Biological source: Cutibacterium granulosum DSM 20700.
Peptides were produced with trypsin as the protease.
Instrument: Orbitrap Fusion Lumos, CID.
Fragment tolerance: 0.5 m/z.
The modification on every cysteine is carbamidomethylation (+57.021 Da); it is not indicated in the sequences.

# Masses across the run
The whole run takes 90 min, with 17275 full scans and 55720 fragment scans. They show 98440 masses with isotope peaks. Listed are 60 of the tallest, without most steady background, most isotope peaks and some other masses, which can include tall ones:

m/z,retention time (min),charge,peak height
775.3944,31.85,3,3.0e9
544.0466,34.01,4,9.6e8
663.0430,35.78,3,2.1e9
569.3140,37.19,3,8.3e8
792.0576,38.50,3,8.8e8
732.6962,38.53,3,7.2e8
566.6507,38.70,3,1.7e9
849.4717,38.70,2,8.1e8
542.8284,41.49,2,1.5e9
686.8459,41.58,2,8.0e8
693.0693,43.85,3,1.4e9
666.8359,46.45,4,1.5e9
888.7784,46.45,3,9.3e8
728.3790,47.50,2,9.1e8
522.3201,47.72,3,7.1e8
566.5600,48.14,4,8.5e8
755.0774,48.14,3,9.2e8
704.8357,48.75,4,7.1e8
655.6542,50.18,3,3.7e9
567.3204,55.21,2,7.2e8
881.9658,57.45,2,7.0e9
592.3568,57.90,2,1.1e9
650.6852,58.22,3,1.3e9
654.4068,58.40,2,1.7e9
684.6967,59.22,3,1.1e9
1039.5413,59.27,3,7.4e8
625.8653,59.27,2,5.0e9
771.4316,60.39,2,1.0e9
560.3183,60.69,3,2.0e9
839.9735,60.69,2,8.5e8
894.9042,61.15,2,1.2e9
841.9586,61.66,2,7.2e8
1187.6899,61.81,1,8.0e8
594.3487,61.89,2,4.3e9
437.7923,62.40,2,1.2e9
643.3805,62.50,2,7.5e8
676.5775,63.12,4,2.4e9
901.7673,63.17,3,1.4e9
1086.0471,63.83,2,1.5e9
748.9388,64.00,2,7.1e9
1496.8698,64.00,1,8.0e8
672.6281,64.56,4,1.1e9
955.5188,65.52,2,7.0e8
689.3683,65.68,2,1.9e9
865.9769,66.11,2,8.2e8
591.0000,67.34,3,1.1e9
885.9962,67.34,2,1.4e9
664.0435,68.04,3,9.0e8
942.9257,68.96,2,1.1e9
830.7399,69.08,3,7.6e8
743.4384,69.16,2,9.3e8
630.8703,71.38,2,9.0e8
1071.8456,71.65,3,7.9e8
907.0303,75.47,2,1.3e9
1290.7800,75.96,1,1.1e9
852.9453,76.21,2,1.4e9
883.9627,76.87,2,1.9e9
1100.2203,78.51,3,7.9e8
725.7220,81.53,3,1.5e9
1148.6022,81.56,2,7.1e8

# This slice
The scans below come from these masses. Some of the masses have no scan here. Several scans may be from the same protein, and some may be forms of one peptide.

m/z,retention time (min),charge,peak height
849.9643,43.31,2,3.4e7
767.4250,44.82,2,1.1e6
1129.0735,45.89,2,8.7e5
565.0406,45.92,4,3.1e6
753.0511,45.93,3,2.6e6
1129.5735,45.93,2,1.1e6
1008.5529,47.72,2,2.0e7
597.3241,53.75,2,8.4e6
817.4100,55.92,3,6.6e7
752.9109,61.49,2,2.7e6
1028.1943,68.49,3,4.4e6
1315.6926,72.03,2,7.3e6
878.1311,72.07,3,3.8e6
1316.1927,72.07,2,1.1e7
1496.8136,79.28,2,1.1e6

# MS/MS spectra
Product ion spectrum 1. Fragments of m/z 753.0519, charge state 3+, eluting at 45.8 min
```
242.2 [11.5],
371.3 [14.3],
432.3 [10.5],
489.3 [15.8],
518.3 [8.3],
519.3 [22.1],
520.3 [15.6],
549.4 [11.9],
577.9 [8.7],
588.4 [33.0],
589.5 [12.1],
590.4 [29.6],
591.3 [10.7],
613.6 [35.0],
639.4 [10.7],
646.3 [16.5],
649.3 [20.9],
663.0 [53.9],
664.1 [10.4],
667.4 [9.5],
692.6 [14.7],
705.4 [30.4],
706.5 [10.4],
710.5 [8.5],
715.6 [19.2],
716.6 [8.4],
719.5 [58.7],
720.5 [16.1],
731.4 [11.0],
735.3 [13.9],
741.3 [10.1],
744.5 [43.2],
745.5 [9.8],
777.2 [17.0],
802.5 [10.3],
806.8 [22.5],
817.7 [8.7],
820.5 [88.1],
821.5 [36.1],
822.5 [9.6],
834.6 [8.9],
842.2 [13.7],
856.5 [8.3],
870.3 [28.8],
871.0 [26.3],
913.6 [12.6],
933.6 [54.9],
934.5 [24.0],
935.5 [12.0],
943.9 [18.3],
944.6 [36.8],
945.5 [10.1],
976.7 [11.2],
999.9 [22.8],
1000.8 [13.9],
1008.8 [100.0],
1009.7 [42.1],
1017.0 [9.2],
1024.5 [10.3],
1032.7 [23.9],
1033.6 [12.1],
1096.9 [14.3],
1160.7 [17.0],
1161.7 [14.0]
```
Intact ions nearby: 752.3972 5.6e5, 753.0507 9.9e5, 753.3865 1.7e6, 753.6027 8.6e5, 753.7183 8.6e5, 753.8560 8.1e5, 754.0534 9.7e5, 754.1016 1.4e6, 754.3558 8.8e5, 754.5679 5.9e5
Sequence: LKEFGAWQHGAVIDDASGLSR (secure, 99%)
Peak assignments:
```
242.2 [11.5] "b2",
371.3 [14.3] "b3",
432.3 [10.5] "y4",
489.3 [15.8] "?",
518.3 [8.3] "b4",
519.3 [22.1] "y5",
520.3 [15.6] "?",
549.4 [11.9] "b9^2+",
577.9 [8.7] "b10^2+",
588.4 [33.0] "?",
589.5 [12.1] "?",
590.4 [29.6] "y6",
591.3 [10.7] "y6 M+1",
613.6 [35.0] "b11^2+",
639.4 [10.7] "?",
646.3 [16.5] "?",
649.3 [20.9] "y13^2+",
663.0 [53.9] "b12^2+",
664.1 [10.4] "?",
667.4 [9.5] "?",
692.6 [14.7] "?",
705.4 [30.4] "y7",
706.5 [10.4] "y7 M+1",
710.5 [8.5] "b13-H2O^2+",
715.6 [19.2] "?",
716.6 [8.4] "?",
719.5 [58.7] "b13^2+",
720.5 [16.1] "?",
731.4 [11.0] "?",
735.3 [13.9] "?",
741.3 [10.1] "?",
744.5 [43.2] "?",
745.5 [9.8] "?",
777.2 [17.0] "b14^2+",
802.5 [10.3] "?",
806.8 [22.5] "y15^2+",
817.7 [8.7] "?",
820.5 [88.1] "y8",
821.5 [36.1] "y8 M+1",
822.5 [9.6] "?",
834.6 [8.9] "b15^2+",
842.2 [13.7] "y16^2+",
856.5 [8.3] "?",
870.3 [28.8] "b16^2+ or y17^2+",
871.0 [26.3] "?",
913.6 [12.6] "b17^2+",
933.6 [54.9] "y9",
934.5 [24.0] "y9 M+1",
935.5 [12.0] "?",
943.9 [18.3] "?",
944.6 [36.8] "?",
945.5 [10.1] "?",
976.7 [11.2] "?",
999.9 [22.8] "?",
1000.8 [13.9] "?",
1008.8 [100.0] "y19^2+",
1009.7 [42.1] "?",
1017.0 [9.2] "?",
1024.5 [10.3] "?",
1032.7 [23.9] "y10",
1033.6 [12.1] "y10 M+1",
1096.9 [14.3] "?",
1160.7 [17.0] "y12",
1161.7 [14.0] "y12 M+1"
```

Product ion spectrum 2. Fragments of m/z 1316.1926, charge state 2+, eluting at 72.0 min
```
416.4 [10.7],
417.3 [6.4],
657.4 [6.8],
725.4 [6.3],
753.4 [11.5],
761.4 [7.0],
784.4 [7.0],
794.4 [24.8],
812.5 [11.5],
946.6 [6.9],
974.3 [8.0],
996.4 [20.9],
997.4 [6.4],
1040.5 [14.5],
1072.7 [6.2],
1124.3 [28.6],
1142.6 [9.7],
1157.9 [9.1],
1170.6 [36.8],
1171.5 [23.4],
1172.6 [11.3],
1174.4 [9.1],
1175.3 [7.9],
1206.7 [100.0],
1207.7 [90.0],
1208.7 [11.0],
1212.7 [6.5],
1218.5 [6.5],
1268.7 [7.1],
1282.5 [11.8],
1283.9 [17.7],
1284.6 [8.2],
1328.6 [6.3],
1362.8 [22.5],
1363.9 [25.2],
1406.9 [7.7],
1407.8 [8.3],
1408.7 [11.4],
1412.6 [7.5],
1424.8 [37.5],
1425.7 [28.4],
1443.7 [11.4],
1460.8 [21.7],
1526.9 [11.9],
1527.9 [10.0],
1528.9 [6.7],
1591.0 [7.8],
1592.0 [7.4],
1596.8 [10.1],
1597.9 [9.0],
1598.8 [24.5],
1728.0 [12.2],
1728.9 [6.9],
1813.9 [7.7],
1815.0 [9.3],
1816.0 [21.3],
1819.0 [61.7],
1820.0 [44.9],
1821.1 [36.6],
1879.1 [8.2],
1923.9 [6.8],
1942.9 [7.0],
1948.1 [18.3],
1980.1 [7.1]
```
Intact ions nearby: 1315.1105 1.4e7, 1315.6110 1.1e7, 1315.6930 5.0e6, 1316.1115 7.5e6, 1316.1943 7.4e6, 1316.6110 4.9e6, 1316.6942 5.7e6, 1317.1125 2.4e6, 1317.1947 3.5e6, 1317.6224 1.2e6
Sequence: VLATPAMQPMLDGVPISGVTGGLSYR isolated at M+1 (probable, 90%)
Peak assignments:
```
416.4 [10.7] "?",
417.3 [6.4] "?",
657.4 [6.8] "?",
725.4 [6.3] "?",
753.4 [11.5] "y7",
761.4 [7.0] "?",
784.4 [7.0] "a8",
794.4 [24.8] "b8-H2O",
812.5 [11.5] "b8",
946.6 [6.9] "?",
974.3 [8.0] "y19^2+",
996.4 [20.9] "y10",
997.4 [6.4] "y10 M+1",
1040.5 [14.5] "b10",
1072.7 [6.2] "?",
1124.3 [28.6] "?",
1142.6 [9.7] "?",
1157.9 [9.1] "?",
1170.6 [36.8] "?",
1171.5 [23.4] "?",
1172.6 [11.3] "?",
1174.4 [9.1] "y23^2+",
1175.3 [7.9] "?",
1206.7 [100.0] "y12",
1207.7 [90.0] "y12 M+1",
1208.7 [11.0] "?",
1212.7 [6.5] "?",
1218.5 [6.5] "?",
1268.7 [7.1] "b12",
1282.5 [11.8] "?",
1283.9 [17.7] "?",
1284.6 [8.2] "?",
1328.6 [6.3] "?",
1362.8 [22.5] "y14",
1363.9 [25.2] "?",
1406.9 [7.7] "b14-H2O",
1407.8 [8.3] "b14-NH3",
1408.7 [11.4] "?",
1412.6 [7.5] "?",
1424.8 [37.5] "b14",
1425.7 [28.4] "b14 M+1",
1443.7 [11.4] "?",
1460.8 [21.7] "y15-NH3",
1526.9 [11.9] "?",
1527.9 [10.0] "?",
1528.9 [6.7] "?",
1591.0 [7.8] "y16",
1592.0 [7.4] "y16 M+1",
1596.8 [10.1] "?",
1597.9 [9.0] "?",
1598.8 [24.5] "?",
1728.0 [12.2] "?",
1728.9 [6.9] "?",
1813.9 [7.7] "?",
1815.0 [9.3] "?",
1816.0 [21.3] "?",
1819.0 [61.7] "y18",
1820.0 [44.9] "y18 M+1",
1821.1 [36.6] "?",
1879.1 [8.2] "?",
1923.9 [6.8] "?",
1942.9 [7.0] "?",
1948.1 [18.3] "?",
1980.1 [7.1] "?"
```

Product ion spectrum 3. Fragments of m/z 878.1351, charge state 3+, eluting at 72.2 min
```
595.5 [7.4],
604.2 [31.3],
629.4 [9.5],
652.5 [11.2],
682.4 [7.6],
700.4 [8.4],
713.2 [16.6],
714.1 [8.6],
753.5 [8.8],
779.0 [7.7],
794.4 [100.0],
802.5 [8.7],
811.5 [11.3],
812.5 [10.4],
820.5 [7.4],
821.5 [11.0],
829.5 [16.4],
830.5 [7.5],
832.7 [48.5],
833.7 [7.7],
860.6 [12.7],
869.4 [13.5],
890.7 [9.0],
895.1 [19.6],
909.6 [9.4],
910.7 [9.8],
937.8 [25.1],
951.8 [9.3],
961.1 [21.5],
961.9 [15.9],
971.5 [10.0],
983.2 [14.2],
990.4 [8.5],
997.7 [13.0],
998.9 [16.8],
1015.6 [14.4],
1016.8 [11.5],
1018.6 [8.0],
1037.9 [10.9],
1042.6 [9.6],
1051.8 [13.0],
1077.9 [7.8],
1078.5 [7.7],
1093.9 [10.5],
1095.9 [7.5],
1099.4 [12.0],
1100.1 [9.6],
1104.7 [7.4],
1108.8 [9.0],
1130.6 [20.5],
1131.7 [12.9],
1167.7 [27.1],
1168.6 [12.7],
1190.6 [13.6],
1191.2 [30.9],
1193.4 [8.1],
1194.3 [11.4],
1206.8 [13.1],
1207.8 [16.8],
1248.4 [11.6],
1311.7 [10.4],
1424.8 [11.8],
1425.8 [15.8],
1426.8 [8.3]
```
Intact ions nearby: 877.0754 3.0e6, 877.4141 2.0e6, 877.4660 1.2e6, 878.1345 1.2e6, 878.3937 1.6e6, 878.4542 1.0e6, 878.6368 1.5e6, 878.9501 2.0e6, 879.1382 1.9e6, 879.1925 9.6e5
Sequence: VLATPAMQPMLDGVPISGVTGGLSYR isolated at M+2 (uncertain, 60%); else none of these (uncertain, 40%)
Peak assignments:
```
595.5 [7.4] "y5",
604.2 [31.3] "y12^2+",
629.4 [9.5] "?",
652.5 [11.2] "y6",
682.4 [7.6] "?",
700.4 [8.4] "?",
713.2 [16.6] "b14^2+",
714.1 [8.6] "?",
753.5 [8.8] "y7",
779.0 [7.7] "?",
794.4 [100.0] "b8-H2O",
802.5 [8.7] "?",
811.5 [11.3] "?",
812.5 [10.4] "?",
820.5 [7.4] "?",
821.5 [11.0] "?",
829.5 [16.4] "?",
830.5 [7.5] "?",
832.7 [48.5] "?",
833.7 [7.7] "?",
860.6 [12.7] "?",
869.4 [13.5] "?",
890.7 [9.0] "?",
895.1 [19.6] "?",
909.6 [9.4] "y9 or b9",
910.7 [9.8] "?",
937.8 [25.1] "?",
951.8 [9.3] "?",
961.1 [21.5] "?",
961.9 [15.9] "?",
971.5 [10.0] "?",
983.2 [14.2] "?",
990.4 [8.5] "b20^2+",
997.7 [13.0] "?",
998.9 [16.8] "?",
1015.6 [14.4] "?",
1016.8 [11.5] "?",
1018.6 [8.0] "b21^2+",
1037.9 [10.9] "?",
1042.6 [9.6] "?",
1051.8 [13.0] "?",
1077.9 [7.8] "?",
1078.5 [7.7] "?",
1093.9 [10.5] "?",
1095.9 [7.5] "?",
1099.4 [12.0] "?",
1100.1 [9.6] "?",
1104.7 [7.4] "?",
1108.8 [9.0] "?",
1130.6 [20.5] "?",
1131.7 [12.9] "?",
1167.7 [27.1] "?",
1168.6 [12.7] "?",
1190.6 [13.6] "?",
1191.2 [30.9] "?",
1193.4 [8.1] "?",
1194.3 [11.4] "?",
1206.8 [13.1] "y12",
1207.8 [16.8] "?",
1248.4 [11.6] "?",
1311.7 [10.4] "?",
1424.8 [11.8] "b14",
1425.8 [15.8] "?",
1426.8 [8.3] "?"
```

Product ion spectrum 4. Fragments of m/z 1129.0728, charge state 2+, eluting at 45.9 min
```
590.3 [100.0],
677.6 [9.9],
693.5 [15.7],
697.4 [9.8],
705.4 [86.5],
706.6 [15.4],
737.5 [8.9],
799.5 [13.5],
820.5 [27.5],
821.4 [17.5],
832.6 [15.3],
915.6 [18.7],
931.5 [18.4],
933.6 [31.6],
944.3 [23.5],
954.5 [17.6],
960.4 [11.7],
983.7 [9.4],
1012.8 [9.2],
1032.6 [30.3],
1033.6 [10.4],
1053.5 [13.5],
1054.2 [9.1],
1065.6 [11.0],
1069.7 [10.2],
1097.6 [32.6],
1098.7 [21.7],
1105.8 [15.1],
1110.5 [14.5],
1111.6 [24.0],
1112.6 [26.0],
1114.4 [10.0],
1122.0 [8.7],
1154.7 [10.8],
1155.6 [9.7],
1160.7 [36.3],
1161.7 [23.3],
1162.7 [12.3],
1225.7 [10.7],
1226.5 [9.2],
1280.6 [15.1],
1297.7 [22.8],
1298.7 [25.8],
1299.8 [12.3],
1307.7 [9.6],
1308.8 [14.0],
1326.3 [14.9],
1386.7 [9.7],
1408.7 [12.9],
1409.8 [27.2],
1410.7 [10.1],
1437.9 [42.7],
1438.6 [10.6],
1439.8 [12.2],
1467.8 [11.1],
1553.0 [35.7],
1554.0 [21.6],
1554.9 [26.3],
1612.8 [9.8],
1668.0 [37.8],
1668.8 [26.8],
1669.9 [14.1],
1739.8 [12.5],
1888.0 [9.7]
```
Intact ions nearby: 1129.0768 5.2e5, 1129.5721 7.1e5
Same neutral mass as scan 1, in a different charge state and at about the same time. Recurring here: scan 1's y6, y7, y8, y9, y10 and y12.
Sequence: LKEFGAWQHGAVIDDASGLSR (secure, 99%)
Peak assignments:
```
590.3 [100.0] "y6",
677.6 [9.9] "?",
693.5 [15.7] "?",
697.4 [9.8] "?",
705.4 [86.5] "y7",
706.6 [15.4] "y7 M+1",
737.5 [8.9] "?",
799.5 [13.5] "?",
820.5 [27.5] "y8",
821.4 [17.5] "y8 M+1",
832.6 [15.3] "b7",
915.6 [18.7] "y9-H2O",
931.5 [18.4] "?",
933.6 [31.6] "y9",
944.3 [23.5] "y18^2+",
954.5 [17.6] "?",
960.4 [11.7] "?",
983.7 [9.4] "?",
1012.8 [9.2] "?",
1032.6 [30.3] "y10",
1033.6 [10.4] "y10 M+1",
1053.5 [13.5] "?",
1054.2 [9.1] "?",
1065.6 [11.0] "?",
1069.7 [10.2] "a9",
1097.6 [32.6] "b9",
1098.7 [21.7] "b9 M+1",
1105.8 [15.1] "?",
1110.5 [14.5] "?",
1111.6 [24.0] "?",
1112.6 [26.0] "?",
1114.4 [10.0] "?",
1122.0 [8.7] "?",
1154.7 [10.8] "b10",
1155.6 [9.7] "b10 M+1",
1160.7 [36.3] "y12",
1161.7 [23.3] "y12 M+1",
1162.7 [12.3] "?",
1225.7 [10.7] "b11",
1226.5 [9.2] "?",
1280.6 [15.1] "?",
1297.7 [22.8] "y13",
1298.7 [25.8] "?",
1299.8 [12.3] "?",
1307.7 [9.6] "b12-NH3",
1308.8 [14.0] "?",
1326.3 [14.9] "?",
1386.7 [9.7] "?",
1408.7 [12.9] "?",
1409.8 [27.2] "?",
1410.7 [10.1] "?",
1437.9 [42.7] "b13",
1438.6 [10.6] "?",
1439.8 [12.2] "?",
1467.8 [11.1] "?",
1553.0 [35.7] "b14",
1554.0 [21.6] "b14 M+1",
1554.9 [26.3] "?",
1612.8 [9.8] "?",
1668.0 [37.8] "b15",
1668.8 [26.8] "b15 M+1",
1669.9 [14.1] "?",
1739.8 [12.5] "y17",
1888.0 [9.7] "?"
```

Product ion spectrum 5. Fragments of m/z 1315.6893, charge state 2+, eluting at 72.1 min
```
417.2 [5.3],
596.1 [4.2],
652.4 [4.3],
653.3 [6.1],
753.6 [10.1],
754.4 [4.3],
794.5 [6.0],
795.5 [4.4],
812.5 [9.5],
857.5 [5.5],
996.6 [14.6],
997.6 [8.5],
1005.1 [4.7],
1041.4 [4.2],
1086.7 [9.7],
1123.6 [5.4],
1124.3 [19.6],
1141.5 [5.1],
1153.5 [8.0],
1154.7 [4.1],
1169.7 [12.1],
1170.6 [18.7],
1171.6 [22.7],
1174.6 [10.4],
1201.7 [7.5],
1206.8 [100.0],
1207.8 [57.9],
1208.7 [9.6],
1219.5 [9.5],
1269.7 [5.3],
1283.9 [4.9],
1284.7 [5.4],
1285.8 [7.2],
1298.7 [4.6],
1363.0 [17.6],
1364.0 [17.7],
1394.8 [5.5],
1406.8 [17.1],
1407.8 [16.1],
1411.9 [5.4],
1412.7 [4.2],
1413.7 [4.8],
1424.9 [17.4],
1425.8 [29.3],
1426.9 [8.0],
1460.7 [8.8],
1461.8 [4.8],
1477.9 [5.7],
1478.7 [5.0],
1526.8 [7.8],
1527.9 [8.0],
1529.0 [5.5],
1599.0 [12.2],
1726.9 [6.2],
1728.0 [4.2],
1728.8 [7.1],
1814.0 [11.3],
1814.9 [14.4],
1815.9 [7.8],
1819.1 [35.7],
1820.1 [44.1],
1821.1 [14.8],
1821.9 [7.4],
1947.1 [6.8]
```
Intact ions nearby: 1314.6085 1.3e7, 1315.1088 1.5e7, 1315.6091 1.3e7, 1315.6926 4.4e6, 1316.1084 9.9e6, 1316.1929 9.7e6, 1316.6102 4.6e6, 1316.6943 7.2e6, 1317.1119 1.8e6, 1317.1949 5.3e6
Sequence: VLATPAMQPMLDGVPISGVTGGLSYR (probable, 90%)
Peak assignments:
```
417.2 [5.3] "?",
596.1 [4.2] "?",
652.4 [4.3] "y6",
653.3 [6.1] "?",
753.6 [10.1] "y7",
754.4 [4.3] "y7 M+1",
794.5 [6.0] "b8-H2O",
795.5 [4.4] "?",
812.5 [9.5] "b8",
857.5 [5.5] "?",
996.6 [14.6] "y10",
997.6 [8.5] "y10 M+1",
1005.1 [4.7] "?",
1041.4 [4.2] "?",
1086.7 [9.7] "?",
1123.6 [5.4] "y22^2+",
1124.3 [19.6] "?",
1141.5 [5.1] "?",
1153.5 [8.0] "b11",
1154.7 [4.1] "b11 M+1",
1169.7 [12.1] "?",
1170.6 [18.7] "?",
1171.6 [22.7] "?",
1174.6 [10.4] "y23^2+",
1201.7 [7.5] "?",
1206.8 [100.0] "y12",
1207.8 [57.9] "y12 M+1",
1208.7 [9.6] "?",
1219.5 [9.5] "?",
1269.7 [5.3] "?",
1283.9 [4.9] "?",
1284.7 [5.4] "?",
1285.8 [7.2] "?",
1298.7 [4.6] "?",
1363.0 [17.6] "y14",
1364.0 [17.7] "y14 M+1",
1394.8 [5.5] "?",
1406.8 [17.1] "b14-H2O",
1407.8 [16.1] "?",
1411.9 [5.4] "?",
1412.7 [4.2] "?",
1413.7 [4.8] "?",
1424.9 [17.4] "b14",
1425.8 [29.3] "?",
1426.9 [8.0] "?",
1460.7 [8.8] "y15-NH3",
1461.8 [4.8] "y15-NH3 M+1",
1477.9 [5.7] "y15",
1478.7 [5.0] "?",
1526.8 [7.8] "?",
1527.9 [8.0] "?",
1529.0 [5.5] "?",
1599.0 [12.2] "?",
1726.9 [6.2] "?",
1728.0 [4.2] "?",
1728.8 [7.1] "?",
1814.0 [11.3] "?",
1814.9 [14.4] "?",
1815.9 [7.8] "?",
1819.1 [35.7] "y18",
1820.1 [44.1] "y18 M+1",
1821.1 [14.8] "?",
1821.9 [7.4] "?",
1947.1 [6.8] "y19"
```

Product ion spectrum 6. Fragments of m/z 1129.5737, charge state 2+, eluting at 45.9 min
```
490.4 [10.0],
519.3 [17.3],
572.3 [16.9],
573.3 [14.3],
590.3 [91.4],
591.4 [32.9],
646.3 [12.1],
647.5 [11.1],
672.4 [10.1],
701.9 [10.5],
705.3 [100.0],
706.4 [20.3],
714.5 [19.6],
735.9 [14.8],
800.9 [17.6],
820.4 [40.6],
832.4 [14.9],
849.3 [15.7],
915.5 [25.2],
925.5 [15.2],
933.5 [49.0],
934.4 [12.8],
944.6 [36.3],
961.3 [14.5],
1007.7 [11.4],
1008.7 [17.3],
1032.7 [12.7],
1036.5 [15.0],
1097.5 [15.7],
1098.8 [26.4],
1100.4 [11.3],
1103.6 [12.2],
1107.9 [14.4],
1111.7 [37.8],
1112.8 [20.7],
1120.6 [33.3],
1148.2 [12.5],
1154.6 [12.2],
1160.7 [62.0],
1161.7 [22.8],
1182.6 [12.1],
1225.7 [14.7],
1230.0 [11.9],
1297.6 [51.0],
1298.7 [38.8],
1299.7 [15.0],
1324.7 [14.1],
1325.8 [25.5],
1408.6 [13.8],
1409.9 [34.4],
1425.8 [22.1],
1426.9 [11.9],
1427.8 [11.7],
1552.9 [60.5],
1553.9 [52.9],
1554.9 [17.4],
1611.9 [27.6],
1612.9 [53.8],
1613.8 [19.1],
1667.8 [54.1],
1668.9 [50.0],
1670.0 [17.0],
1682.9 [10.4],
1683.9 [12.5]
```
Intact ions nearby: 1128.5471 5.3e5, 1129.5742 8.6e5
Sequence: LKEFGAWQHGAVIDDASGLSR isolated at M+1 (secure, 99%)
Peak assignments:
```
490.4 [10.0] "a4",
519.3 [17.3] "y5",
572.3 [16.9] "?",
573.3 [14.3] "?",
590.3 [91.4] "y6",
591.4 [32.9] "y6 M+1",
646.3 [12.1] "b6",
647.5 [11.1] "?",
672.4 [10.1] "?",
701.9 [10.5] "?",
705.3 [100.0] "y7",
706.4 [20.3] "y7 M+1",
714.5 [19.6] "?",
735.9 [14.8] "?",
800.9 [17.6] "?",
820.4 [40.6] "y8",
832.4 [14.9] "b7",
849.3 [15.7] "?",
915.5 [25.2] "y9-H2O",
925.5 [15.2] "?",
933.5 [49.0] "y9",
934.4 [12.8] "y9 M+1",
944.6 [36.3] "?",
961.3 [14.5] "?",
1007.7 [11.4] "?",
1008.7 [17.3] "y19^2+",
1032.7 [12.7] "y10",
1036.5 [15.0] "?",
1097.5 [15.7] "b9",
1098.8 [26.4] "?",
1100.4 [11.3] "?",
1103.6 [12.2] "y11",
1107.9 [14.4] "?",
1111.7 [37.8] "?",
1112.8 [20.7] "?",
1120.6 [33.3] "?",
1148.2 [12.5] "?",
1154.6 [12.2] "b10",
1160.7 [62.0] "y12",
1161.7 [22.8] "y12 M+1",
1182.6 [12.1] "?",
1225.7 [14.7] "b11",
1230.0 [11.9] "?",
1297.6 [51.0] "y13",
1298.7 [38.8] "y13 M+1",
1299.7 [15.0] "?",
1324.7 [14.1] "b12",
1325.8 [25.5] "?",
1408.6 [13.8] "y14-NH3",
1409.9 [34.4] "?",
1425.8 [22.1] "y14",
1426.9 [11.9] "y14 M+1",
1427.8 [11.7] "?",
1552.9 [60.5] "b14",
1553.9 [52.9] "b14 M+1",
1554.9 [17.4] "?",
1611.9 [27.6] "y15",
1612.9 [53.8] "?",
1613.8 [19.1] "?",
1667.8 [54.1] "b15",
1668.9 [50.0] "b15 M+1",
1670.0 [17.0] "?",
1682.9 [10.4] "y16",
1683.9 [12.5] "y16 M+1"
```

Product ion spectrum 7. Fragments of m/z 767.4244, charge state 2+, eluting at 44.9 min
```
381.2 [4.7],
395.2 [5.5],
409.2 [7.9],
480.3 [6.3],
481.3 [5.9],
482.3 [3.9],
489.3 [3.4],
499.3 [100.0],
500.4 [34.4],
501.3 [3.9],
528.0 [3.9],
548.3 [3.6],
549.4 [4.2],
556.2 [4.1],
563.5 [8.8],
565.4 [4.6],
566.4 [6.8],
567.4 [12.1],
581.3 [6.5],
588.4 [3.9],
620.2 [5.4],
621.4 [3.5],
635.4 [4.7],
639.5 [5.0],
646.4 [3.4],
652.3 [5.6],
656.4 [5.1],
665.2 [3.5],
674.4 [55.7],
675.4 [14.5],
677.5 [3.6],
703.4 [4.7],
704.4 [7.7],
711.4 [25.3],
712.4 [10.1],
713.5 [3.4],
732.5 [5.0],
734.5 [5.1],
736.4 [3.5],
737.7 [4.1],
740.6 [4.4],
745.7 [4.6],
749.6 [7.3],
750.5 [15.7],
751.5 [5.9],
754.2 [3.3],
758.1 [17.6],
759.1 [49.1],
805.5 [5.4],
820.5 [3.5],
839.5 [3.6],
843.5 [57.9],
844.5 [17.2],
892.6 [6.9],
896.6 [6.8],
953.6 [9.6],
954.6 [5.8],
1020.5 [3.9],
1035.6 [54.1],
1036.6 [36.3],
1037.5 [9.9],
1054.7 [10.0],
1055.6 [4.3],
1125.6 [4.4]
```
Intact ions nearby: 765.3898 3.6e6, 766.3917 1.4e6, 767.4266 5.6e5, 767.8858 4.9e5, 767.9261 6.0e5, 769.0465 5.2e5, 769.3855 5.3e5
Sequence: (-17.03)-QLALATGGKPDPAGVR (secure, 99%)
Peak assignments:
```
381.2 [4.7] "a4",
395.2 [5.5] "?",
409.2 [7.9] "b4",
480.3 [6.3] "b5",
481.3 [5.9] "?",
482.3 [3.9] "?",
489.3 [3.4] "?",
499.3 [100.0] "y5",
500.4 [34.4] "y5 M+1",
501.3 [3.9] "?",
528.0 [3.9] "?",
548.3 [3.6] "?",
549.4 [4.2] "?",
556.2 [4.1] "?",
563.5 [8.8] "y12^2+ or b6-H2O",
565.4 [4.6] "?",
566.4 [6.8] "?",
567.4 [12.1] "?",
581.3 [6.5] "b6",
588.4 [3.9] "?",
620.2 [5.4] "?",
621.4 [3.5] "?",
635.4 [4.7] "?",
639.5 [5.0] "?",
646.4 [3.4] "?",
652.3 [5.6] "?",
656.4 [5.1] "?",
665.2 [3.5] "?",
674.4 [55.7] "?",
675.4 [14.5] "?",
677.5 [3.6] "b8-H2O",
703.4 [4.7] "?",
704.4 [7.7] "?",
711.4 [25.3] "y7",
712.4 [10.1] "y7 M+1",
713.5 [3.4] "?",
732.5 [5.0] "?",
734.5 [5.1] "?",
736.4 [3.5] "?",
737.7 [4.1] "?",
740.6 [4.4] "?",
745.7 [4.6] "?",
749.6 [7.3] "?",
750.5 [15.7] "?",
751.5 [5.9] "?",
754.2 [3.3] "?",
758.1 [17.6] "?",
759.1 [49.1] "?",
805.5 [5.4] "b9-H2O",
820.5 [3.5] "?",
839.5 [3.6] "y8",
843.5 [57.9] "?",
844.5 [17.2] "?",
892.6 [6.9] "a10",
896.6 [6.8] "y9",
953.6 [9.6] "y10",
954.6 [5.8] "y10 M+1",
1020.5 [3.9] "?",
1035.6 [54.1] "b11",
1036.6 [36.3] "b11 M+1",
1037.5 [9.9] "?",
1054.7 [10.0] "y11",
1055.6 [4.3] "y11 M+1",
1125.6 [4.4] "y12"
```

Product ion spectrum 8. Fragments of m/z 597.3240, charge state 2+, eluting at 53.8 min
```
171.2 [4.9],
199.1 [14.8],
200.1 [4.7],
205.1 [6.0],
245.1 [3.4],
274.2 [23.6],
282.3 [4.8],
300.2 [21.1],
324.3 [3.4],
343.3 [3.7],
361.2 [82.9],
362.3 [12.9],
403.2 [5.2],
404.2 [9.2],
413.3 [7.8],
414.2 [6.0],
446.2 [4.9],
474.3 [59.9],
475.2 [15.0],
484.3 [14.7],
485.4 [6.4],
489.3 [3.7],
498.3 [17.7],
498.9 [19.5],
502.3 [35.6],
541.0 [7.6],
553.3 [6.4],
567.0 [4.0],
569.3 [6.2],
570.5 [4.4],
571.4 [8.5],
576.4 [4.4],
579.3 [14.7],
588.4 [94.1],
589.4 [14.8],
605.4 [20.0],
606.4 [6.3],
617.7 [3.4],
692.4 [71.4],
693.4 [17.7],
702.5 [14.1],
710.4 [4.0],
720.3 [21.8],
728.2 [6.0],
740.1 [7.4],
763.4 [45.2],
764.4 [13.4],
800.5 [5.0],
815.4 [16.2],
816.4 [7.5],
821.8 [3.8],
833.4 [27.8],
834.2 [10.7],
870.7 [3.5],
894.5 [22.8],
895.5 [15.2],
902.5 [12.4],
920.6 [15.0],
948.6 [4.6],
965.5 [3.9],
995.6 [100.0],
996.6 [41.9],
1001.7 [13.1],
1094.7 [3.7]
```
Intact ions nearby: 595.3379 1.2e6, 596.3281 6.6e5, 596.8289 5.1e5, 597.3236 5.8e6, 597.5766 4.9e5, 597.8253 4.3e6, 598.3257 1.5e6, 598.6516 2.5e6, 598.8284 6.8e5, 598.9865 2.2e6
Sequence: VVTMASMLSVR (secure, 99%)
Peak assignments:
```
171.2 [4.9] "a2",
199.1 [14.8] "b2",
200.1 [4.7] "?",
205.1 [6.0] "?",
245.1 [3.4] "?",
274.2 [23.6] "y2",
282.3 [4.8] "b3-H2O",
300.2 [21.1] "b3",
324.3 [3.4] "?",
343.3 [3.7] "?",
361.2 [82.9] "y3",
362.3 [12.9] "y3 M+1",
403.2 [5.2] "a4",
404.2 [9.2] "?",
413.3 [7.8] "b4-H2O",
414.2 [6.0] "?",
446.2 [4.9] "?",
474.3 [59.9] "y4",
475.2 [15.0] "y4 M+1",
484.3 [14.7] "b5-H2O",
485.4 [6.4] "b5-H2O M+1",
489.3 [3.7] "?",
498.3 [17.7] "y9^2+",
498.9 [19.5] "?",
502.3 [35.6] "b5",
541.0 [7.6] "?",
553.3 [6.4] "?",
567.0 [4.0] "?",
569.3 [6.2] "?",
570.5 [4.4] "?",
571.4 [8.5] "b6-H2O",
576.4 [4.4] "?",
579.3 [14.7] "?",
588.4 [94.1] "prec-H2O^2+",
589.4 [14.8] "?",
605.4 [20.0] "y5",
606.4 [6.3] "y5 M+1",
617.7 [3.4] "?",
692.4 [71.4] "y6",
693.4 [17.7] "y6 M+1",
702.5 [14.1] "?",
710.4 [4.0] "?",
720.3 [21.8] "b7",
728.2 [6.0] "?",
740.1 [7.4] "?",
763.4 [45.2] "y7",
764.4 [13.4] "y7 M+1",
800.5 [5.0] "?",
815.4 [16.2] "b8-H2O",
816.4 [7.5] "b8-H2O M+1",
821.8 [3.8] "?",
833.4 [27.8] "b8",
834.2 [10.7] "?",
870.7 [3.5] "?",
894.5 [22.8] "y8",
895.5 [15.2] "y8 M+1",
902.5 [12.4] "b9-H2O",
920.6 [15.0] "b9",
948.6 [4.6] "?",
965.5 [3.9] "?",
995.6 [100.0] "y9",
996.6 [41.9] "y9 M+1",
1001.7 [13.1] "?",
1094.7 [3.7] "y10"
```

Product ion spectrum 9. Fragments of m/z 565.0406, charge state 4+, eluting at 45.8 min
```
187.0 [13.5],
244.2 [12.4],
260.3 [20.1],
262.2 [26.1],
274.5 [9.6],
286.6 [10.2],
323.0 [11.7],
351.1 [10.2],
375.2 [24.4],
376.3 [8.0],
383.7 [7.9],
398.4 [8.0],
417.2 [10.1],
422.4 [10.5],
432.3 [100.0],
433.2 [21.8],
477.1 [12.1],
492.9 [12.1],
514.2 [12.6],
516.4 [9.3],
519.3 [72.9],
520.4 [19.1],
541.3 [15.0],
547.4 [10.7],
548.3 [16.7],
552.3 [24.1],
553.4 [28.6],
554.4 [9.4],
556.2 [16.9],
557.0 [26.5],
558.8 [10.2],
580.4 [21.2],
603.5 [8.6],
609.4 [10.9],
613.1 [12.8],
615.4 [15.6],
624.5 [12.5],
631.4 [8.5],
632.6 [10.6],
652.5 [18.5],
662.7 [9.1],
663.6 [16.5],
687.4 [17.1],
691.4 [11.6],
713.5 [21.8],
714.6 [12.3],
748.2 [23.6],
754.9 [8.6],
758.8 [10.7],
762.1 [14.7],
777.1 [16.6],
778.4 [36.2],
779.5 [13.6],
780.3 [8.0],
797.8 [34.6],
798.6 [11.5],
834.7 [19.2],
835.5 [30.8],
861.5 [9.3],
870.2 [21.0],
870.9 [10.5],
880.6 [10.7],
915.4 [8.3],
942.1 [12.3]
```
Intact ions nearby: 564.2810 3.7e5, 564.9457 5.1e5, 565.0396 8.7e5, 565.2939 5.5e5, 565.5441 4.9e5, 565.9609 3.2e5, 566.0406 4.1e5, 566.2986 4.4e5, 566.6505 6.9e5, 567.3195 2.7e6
Same neutral mass as scan 1, in a different charge state and at about the same time. The peaks in common include that scan's b14^2+, b15^2+, y4 and y5.
Sequence: LKEFGAWQHGAVIDDASGLSR (secure, 99%)
Peak assignments:
```
187.0 [13.5] "?",
244.2 [12.4] "y2-H2O",
260.3 [20.1] "?",
262.2 [26.1] "y2",
274.5 [9.6] "?",
286.6 [10.2] "?",
323.0 [11.7] "?",
351.1 [10.2] "?",
375.2 [24.4] "y3",
376.3 [8.0] "y3 M+1",
383.7 [7.9] "?",
398.4 [8.0] "?",
417.2 [10.1] "?",
422.4 [10.5] "?",
432.3 [100.0] "y4",
433.2 [21.8] "y4 M+1",
477.1 [12.1] "?",
492.9 [12.1] "?",
514.2 [12.6] "?",
516.4 [9.3] "?",
519.3 [72.9] "y5",
520.4 [19.1] "y5 M+1",
541.3 [15.0] "?",
547.4 [10.7] "?",
548.3 [16.7] "?",
552.3 [24.1] "y11^2+",
553.4 [28.6] "?",
554.4 [9.4] "?",
556.2 [16.9] "?",
557.0 [26.5] "?",
558.8 [10.2] "?",
580.4 [21.2] "?",
603.5 [8.6] "?",
609.4 [10.9] "?",
613.1 [12.8] "?",
615.4 [15.6] "?",
624.5 [12.5] "?",
631.4 [8.5] "?",
632.6 [10.6] "?",
652.5 [18.5] "?",
662.7 [9.1] "?",
663.6 [16.5] "?",
687.4 [17.1] "?",
691.4 [11.6] "?",
713.5 [21.8] "y14^2+",
714.6 [12.3] "?",
748.2 [23.6] "?",
754.9 [8.6] "?",
758.8 [10.7] "?",
762.1 [14.7] "?",
777.1 [16.6] "b14^2+",
778.4 [36.2] "?",
779.5 [13.6] "?",
780.3 [8.0] "?",
797.8 [34.6] "?",
798.6 [11.5] "?",
834.7 [19.2] "b15^2+",
835.5 [30.8] "?",
861.5 [9.3] "?",
870.2 [21.0] "?",
870.9 [10.5] "?",
880.6 [10.7] "?",
915.4 [8.3] "y9-H2O",
942.1 [12.3] "b18^2+"
```

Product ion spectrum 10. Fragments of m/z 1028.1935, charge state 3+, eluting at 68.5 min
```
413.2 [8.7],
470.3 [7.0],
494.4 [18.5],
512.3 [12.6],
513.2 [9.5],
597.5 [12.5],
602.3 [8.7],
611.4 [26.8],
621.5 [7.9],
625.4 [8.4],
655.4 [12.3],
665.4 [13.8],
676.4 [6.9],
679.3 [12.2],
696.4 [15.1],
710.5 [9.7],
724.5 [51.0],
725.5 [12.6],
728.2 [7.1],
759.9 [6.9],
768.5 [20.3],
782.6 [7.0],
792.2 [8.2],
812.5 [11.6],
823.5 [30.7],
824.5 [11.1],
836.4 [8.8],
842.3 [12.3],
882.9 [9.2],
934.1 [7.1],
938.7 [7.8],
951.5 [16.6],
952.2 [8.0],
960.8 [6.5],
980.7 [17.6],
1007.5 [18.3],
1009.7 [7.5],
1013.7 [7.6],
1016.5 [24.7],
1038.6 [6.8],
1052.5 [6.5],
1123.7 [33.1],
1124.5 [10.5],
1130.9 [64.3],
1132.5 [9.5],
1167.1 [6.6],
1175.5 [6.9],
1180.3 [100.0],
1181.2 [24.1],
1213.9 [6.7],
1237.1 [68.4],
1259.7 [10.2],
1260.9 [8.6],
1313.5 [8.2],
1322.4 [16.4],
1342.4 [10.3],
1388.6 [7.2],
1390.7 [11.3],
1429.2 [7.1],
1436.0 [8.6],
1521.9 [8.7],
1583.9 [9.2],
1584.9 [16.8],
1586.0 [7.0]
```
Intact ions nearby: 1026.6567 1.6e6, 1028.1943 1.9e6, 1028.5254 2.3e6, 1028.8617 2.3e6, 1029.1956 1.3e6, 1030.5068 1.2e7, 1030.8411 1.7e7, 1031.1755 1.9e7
Sequence: VLVEGLIVNDAPVDQGQVWVDHASAAVSHG (probable, 90%)
Peak assignments:
```
413.2 [8.7] "?",
470.3 [7.0] "y5",
494.4 [18.5] "?",
512.3 [12.6] "?",
513.2 [9.5] "?",
597.5 [12.5] "?",
602.3 [8.7] "?",
611.4 [26.8] "b6",
621.5 [7.9] "?",
625.4 [8.4] "?",
655.4 [12.3] "?",
665.4 [13.8] "?",
676.4 [6.9] "?",
679.3 [12.2] "?",
696.4 [15.1] "?",
710.5 [9.7] "?",
724.5 [51.0] "b7",
725.5 [12.6] "b7 M+1",
728.2 [7.1] "?",
759.9 [6.9] "?",
768.5 [20.3] "?",
782.6 [7.0] "?",
792.2 [8.2] "?",
812.5 [11.6] "?",
823.5 [30.7] "b8",
824.5 [11.1] "b8 M+1",
836.4 [8.8] "y9",
842.3 [12.3] "?",
882.9 [9.2] "?",
934.1 [7.1] "?",
938.7 [7.8] "?",
951.5 [16.6] "y10",
952.2 [8.0] "?",
960.8 [6.5] "?",
980.7 [17.6] "y19^2+",
1007.5 [18.3] "?",
1009.7 [7.5] "?",
1013.7 [7.6] "?",
1016.5 [24.7] "?",
1038.6 [6.8] "?",
1052.5 [6.5] "b10",
1123.7 [33.1] "b11",
1124.5 [10.5] "b11 M+1",
1130.9 [64.3] "y22^2+",
1132.5 [9.5] "?",
1167.1 [6.6] "?",
1175.5 [6.9] "?",
1180.3 [100.0] "y23^2+",
1181.2 [24.1] "?",
1213.9 [6.7] "?",
1237.1 [68.4] "y24^2+",
1259.7 [10.2] "?",
1260.9 [8.6] "?",
1313.5 [8.2] "?",
1322.4 [16.4] "?",
1342.4 [10.3] "?",
1388.6 [7.2] "?",
1390.7 [11.3] "?",
1429.2 [7.1] "?",
1436.0 [8.6] "b28^2+ or y28^2+",
1521.9 [8.7] "?",
1583.9 [9.2] "?",
1584.9 [16.8] "?",
1586.0 [7.0] "?"
```

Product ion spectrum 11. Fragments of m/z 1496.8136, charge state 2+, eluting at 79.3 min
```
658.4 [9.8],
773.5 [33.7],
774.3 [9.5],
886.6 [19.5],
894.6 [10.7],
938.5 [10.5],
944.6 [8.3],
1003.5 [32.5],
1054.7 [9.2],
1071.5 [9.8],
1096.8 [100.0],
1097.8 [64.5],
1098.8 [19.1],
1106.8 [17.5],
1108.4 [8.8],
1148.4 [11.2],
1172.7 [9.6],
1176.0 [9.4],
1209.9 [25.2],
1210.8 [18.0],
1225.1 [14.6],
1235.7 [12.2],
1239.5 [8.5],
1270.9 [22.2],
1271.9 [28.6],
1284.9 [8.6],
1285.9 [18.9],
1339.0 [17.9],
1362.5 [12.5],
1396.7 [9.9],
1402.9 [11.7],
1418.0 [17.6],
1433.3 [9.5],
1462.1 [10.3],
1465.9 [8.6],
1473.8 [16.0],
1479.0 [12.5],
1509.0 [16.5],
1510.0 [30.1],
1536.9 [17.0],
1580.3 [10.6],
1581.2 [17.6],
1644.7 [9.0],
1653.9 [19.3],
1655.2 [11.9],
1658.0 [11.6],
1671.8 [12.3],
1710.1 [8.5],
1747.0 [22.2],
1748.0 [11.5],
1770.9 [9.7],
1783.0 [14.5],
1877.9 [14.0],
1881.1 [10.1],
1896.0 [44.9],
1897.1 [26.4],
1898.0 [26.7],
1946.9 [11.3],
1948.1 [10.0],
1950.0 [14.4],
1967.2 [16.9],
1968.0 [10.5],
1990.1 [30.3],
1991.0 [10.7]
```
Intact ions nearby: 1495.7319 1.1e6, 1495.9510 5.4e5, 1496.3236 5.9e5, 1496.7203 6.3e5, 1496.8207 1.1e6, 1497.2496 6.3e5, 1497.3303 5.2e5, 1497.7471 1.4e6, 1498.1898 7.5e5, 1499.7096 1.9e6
Sequence: AAQPATLQIMSGDQAGLEIPLIDTIVIGR isolated at M+1 (probable, 90%)
Peak assignments:
```
658.4 [9.8] "y6",
773.5 [33.7] "y7",
774.3 [9.5] "y7 M+1",
886.6 [19.5] "y8",
894.6 [10.7] "b9",
938.5 [10.5] "?",
944.6 [8.3] "?",
1003.5 [32.5] "?",
1054.7 [9.2] "?",
1071.5 [9.8] "?",
1096.8 [100.0] "y10",
1097.8 [64.5] "y10 M+1",
1098.8 [19.1] "?",
1106.8 [17.5] "?",
1108.4 [8.8] "?",
1148.4 [11.2] "?",
1172.7 [9.6] "?",
1176.0 [9.4] "?",
1209.9 [25.2] "y11",
1210.8 [18.0] "y11 M+1",
1225.1 [14.6] "?",
1235.7 [12.2] "?",
1239.5 [8.5] "?",
1270.9 [22.2] "?",
1271.9 [28.6] "?",
1284.9 [8.6] "b13",
1285.9 [18.9] "?",
1339.0 [17.9] "y12",
1362.5 [12.5] "?",
1396.7 [9.9] "?",
1402.9 [11.7] "?",
1418.0 [17.6] "?",
1433.3 [9.5] "?",
1462.1 [10.3] "?",
1465.9 [8.6] "b15-H2O",
1473.8 [16.0] "?",
1479.0 [12.5] "?",
1509.0 [16.5] "y14",
1510.0 [30.1] "?",
1536.9 [17.0] "?",
1580.3 [10.6] "y15",
1581.2 [17.6] "?",
1644.7 [9.0] "?",
1653.9 [19.3] "b17",
1655.2 [11.9] "?",
1658.0 [11.6] "?",
1671.8 [12.3] "?",
1710.1 [8.5] "?",
1747.0 [22.2] "?",
1748.0 [11.5] "?",
1770.9 [9.7] "?",
1783.0 [14.5] "b18",
1877.9 [14.0] "b19-H2O",
1881.1 [10.1] "?",
1896.0 [44.9] "b19",
1897.1 [26.4] "b19 M+1",
1898.0 [26.7] "?",
1946.9 [11.3] "?",
1948.1 [10.0] "?",
1950.0 [14.4] "?",
1967.2 [16.9] "y19",
1968.0 [10.5] "?",
1990.1 [30.3] "?",
1991.0 [10.7] "?"
```

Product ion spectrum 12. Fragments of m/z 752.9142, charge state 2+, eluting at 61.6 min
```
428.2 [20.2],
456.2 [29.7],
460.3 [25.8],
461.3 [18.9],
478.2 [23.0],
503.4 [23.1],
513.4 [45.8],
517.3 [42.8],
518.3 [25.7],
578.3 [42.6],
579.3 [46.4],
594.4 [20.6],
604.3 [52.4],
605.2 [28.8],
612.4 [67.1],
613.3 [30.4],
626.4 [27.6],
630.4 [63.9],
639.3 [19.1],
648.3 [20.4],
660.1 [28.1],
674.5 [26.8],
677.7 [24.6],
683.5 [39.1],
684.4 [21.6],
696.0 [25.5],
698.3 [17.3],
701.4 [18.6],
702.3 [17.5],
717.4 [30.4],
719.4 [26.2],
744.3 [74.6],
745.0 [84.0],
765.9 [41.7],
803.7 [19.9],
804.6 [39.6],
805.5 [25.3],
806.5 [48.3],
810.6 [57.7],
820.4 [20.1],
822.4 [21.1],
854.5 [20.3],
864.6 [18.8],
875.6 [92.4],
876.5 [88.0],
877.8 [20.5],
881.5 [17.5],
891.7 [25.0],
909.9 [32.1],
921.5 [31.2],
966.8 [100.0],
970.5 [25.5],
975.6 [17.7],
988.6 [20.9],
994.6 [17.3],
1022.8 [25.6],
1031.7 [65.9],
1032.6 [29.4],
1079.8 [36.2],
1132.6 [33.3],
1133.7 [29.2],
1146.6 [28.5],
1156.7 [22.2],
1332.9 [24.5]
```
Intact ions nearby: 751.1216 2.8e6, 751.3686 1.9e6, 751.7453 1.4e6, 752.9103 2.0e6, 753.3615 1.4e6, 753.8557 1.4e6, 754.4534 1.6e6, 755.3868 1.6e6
Sequence: TGTLTGVASLSGWVR (secure, 99%)
Peak assignments:
```
428.2 [20.2] "?",
456.2 [29.7] "b5-H2O",
460.3 [25.8] "y3",
461.3 [18.9] "?",
478.2 [23.0] "?",
503.4 [23.1] "a6",
513.4 [45.8] "b6-H2O",
517.3 [42.8] "y4",
518.3 [25.7] "?",
578.3 [42.6] "?",
579.3 [46.4] "?",
594.4 [20.6] "?",
604.3 [52.4] "y5",
605.2 [28.8] "?",
612.4 [67.1] "b7-H2O",
613.3 [30.4] "b7-H2O M+1",
626.4 [27.6] "?",
630.4 [63.9] "b7",
639.3 [19.1] "?",
648.3 [20.4] "?",
660.1 [28.1] "?",
674.5 [26.8] "?",
677.7 [24.6] "?",
683.5 [39.1] "?",
684.4 [21.6] "?",
696.0 [25.5] "?",
698.3 [17.3] "?",
701.4 [18.6] "b8",
702.3 [17.5] "?",
717.4 [30.4] "y6",
719.4 [26.2] "?",
744.3 [74.6] "prec-H2O^2+",
745.0 [84.0] "?",
765.9 [41.7] "?",
803.7 [19.9] "?",
804.6 [39.6] "y7",
805.5 [25.3] "y7 M+1",
806.5 [48.3] "?",
810.6 [57.7] "?",
820.4 [20.1] "?",
822.4 [21.1] "?",
854.5 [20.3] "?",
864.6 [18.8] "?",
875.6 [92.4] "y8",
876.5 [88.0] "?",
877.8 [20.5] "?",
881.5 [17.5] "?",
891.7 [25.0] "?",
909.9 [32.1] "?",
921.5 [31.2] "?",
966.8 [100.0] "?",
970.5 [25.5] "b11-H2O",
975.6 [17.7] "?",
988.6 [20.9] "b11",
994.6 [17.3] "?",
1022.8 [25.6] "?",
1031.7 [65.9] "y10",
1032.6 [29.4] "y10 M+1",
1079.8 [36.2] "?",
1132.6 [33.3] "y11",
1133.7 [29.2] "y11 M+1",
1146.6 [28.5] "?",
1156.7 [22.2] "?",
1332.9 [24.5] "?"
```

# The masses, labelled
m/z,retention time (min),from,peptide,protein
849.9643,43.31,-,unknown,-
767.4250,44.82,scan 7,(-17.03)-QLALATGGKPDPAGVR,D-alanyl-D-alanine carboxypeptidase/D-alanyl-D-alanine-endopeptidase (A0A9X5LRE6)
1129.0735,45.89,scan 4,LKEFGAWQHGAVIDDASGLSR,D-alanyl-D-alanine carboxypeptidase/D-alanyl-D-alanine-endopeptidase (A0A9X5LRE6)
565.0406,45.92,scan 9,LKEFGAWQHGAVIDDASGLSR,D-alanyl-D-alanine carboxypeptidase/D-alanyl-D-alanine-endopeptidase (A0A9X5LRE6)
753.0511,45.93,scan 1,LKEFGAWQHGAVIDDASGLSR,D-alanyl-D-alanine carboxypeptidase/D-alanyl-D-alanine-endopeptidase (A0A9X5LRE6)
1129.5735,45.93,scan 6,LKEFGAWQHGAVIDDASGLSR isolated at M+1,D-alanyl-D-alanine carboxypeptidase/D-alanyl-D-alanine-endopeptidase (A0A9X5LRE6)
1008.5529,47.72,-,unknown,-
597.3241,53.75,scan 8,VVTMASMLSVR,D-alanyl-D-alanine carboxypeptidase/D-alanyl-D-alanine-endopeptidase (A0A9X5LRE6)
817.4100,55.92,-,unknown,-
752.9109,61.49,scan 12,TGTLTGVASLSGWVR,D-alanyl-D-alanine carboxypeptidase/D-alanyl-D-alanine-endopeptidase (A0A9X5LRE6)
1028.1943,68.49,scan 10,VLVEGLIVNDAPVDQGQVWVDHASAAVSHG,D-alanyl-D-alanine carboxypeptidase/D-alanyl-D-alanine-endopeptidase (A0A9X5LRE6)
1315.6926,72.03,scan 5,VLATPAMQPMLDGVPISGVTGGLSYR,D-alanyl-D-alanine carboxypeptidase/D-alanyl-D-alanine-endopeptidase (A0A9X5LRE6)
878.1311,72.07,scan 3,VLATPAMQPMLDGVPISGVTGGLSYR isolated at M+2 (uncertain),"D-alanyl-D-alanine carboxypeptidase/D-alanyl-D-alanine-endopeptidase (A0A9X5LRE6), if the peptide is right"
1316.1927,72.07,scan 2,VLATPAMQPMLDGVPISGVTGGLSYR isolated at M+1,D-alanyl-D-alanine carboxypeptidase/D-alanyl-D-alanine-endopeptidase (A0A9X5LRE6)
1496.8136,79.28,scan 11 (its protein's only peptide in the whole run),AAQPATLQIMSGDQAGLEIPLIDTIVIGR isolated at M+1,FHA domain-containing protein (U1FBY3) (rests on one peptide)

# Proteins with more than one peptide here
- Scans 1, 2, 4, 5, 6, 7, 8, 9, 10 and 12: 6 peptides of D-alanyl-D-alanine carboxypeptidase/D-alanyl-D-alanine-endopeptidase (L860_12530, A0A9X5LRE6). These scans cover residues 150-160, 333-348, 355-375, 391-416, 433-447 and 453-482 of its 482 residues. Scan 3 may belong here too.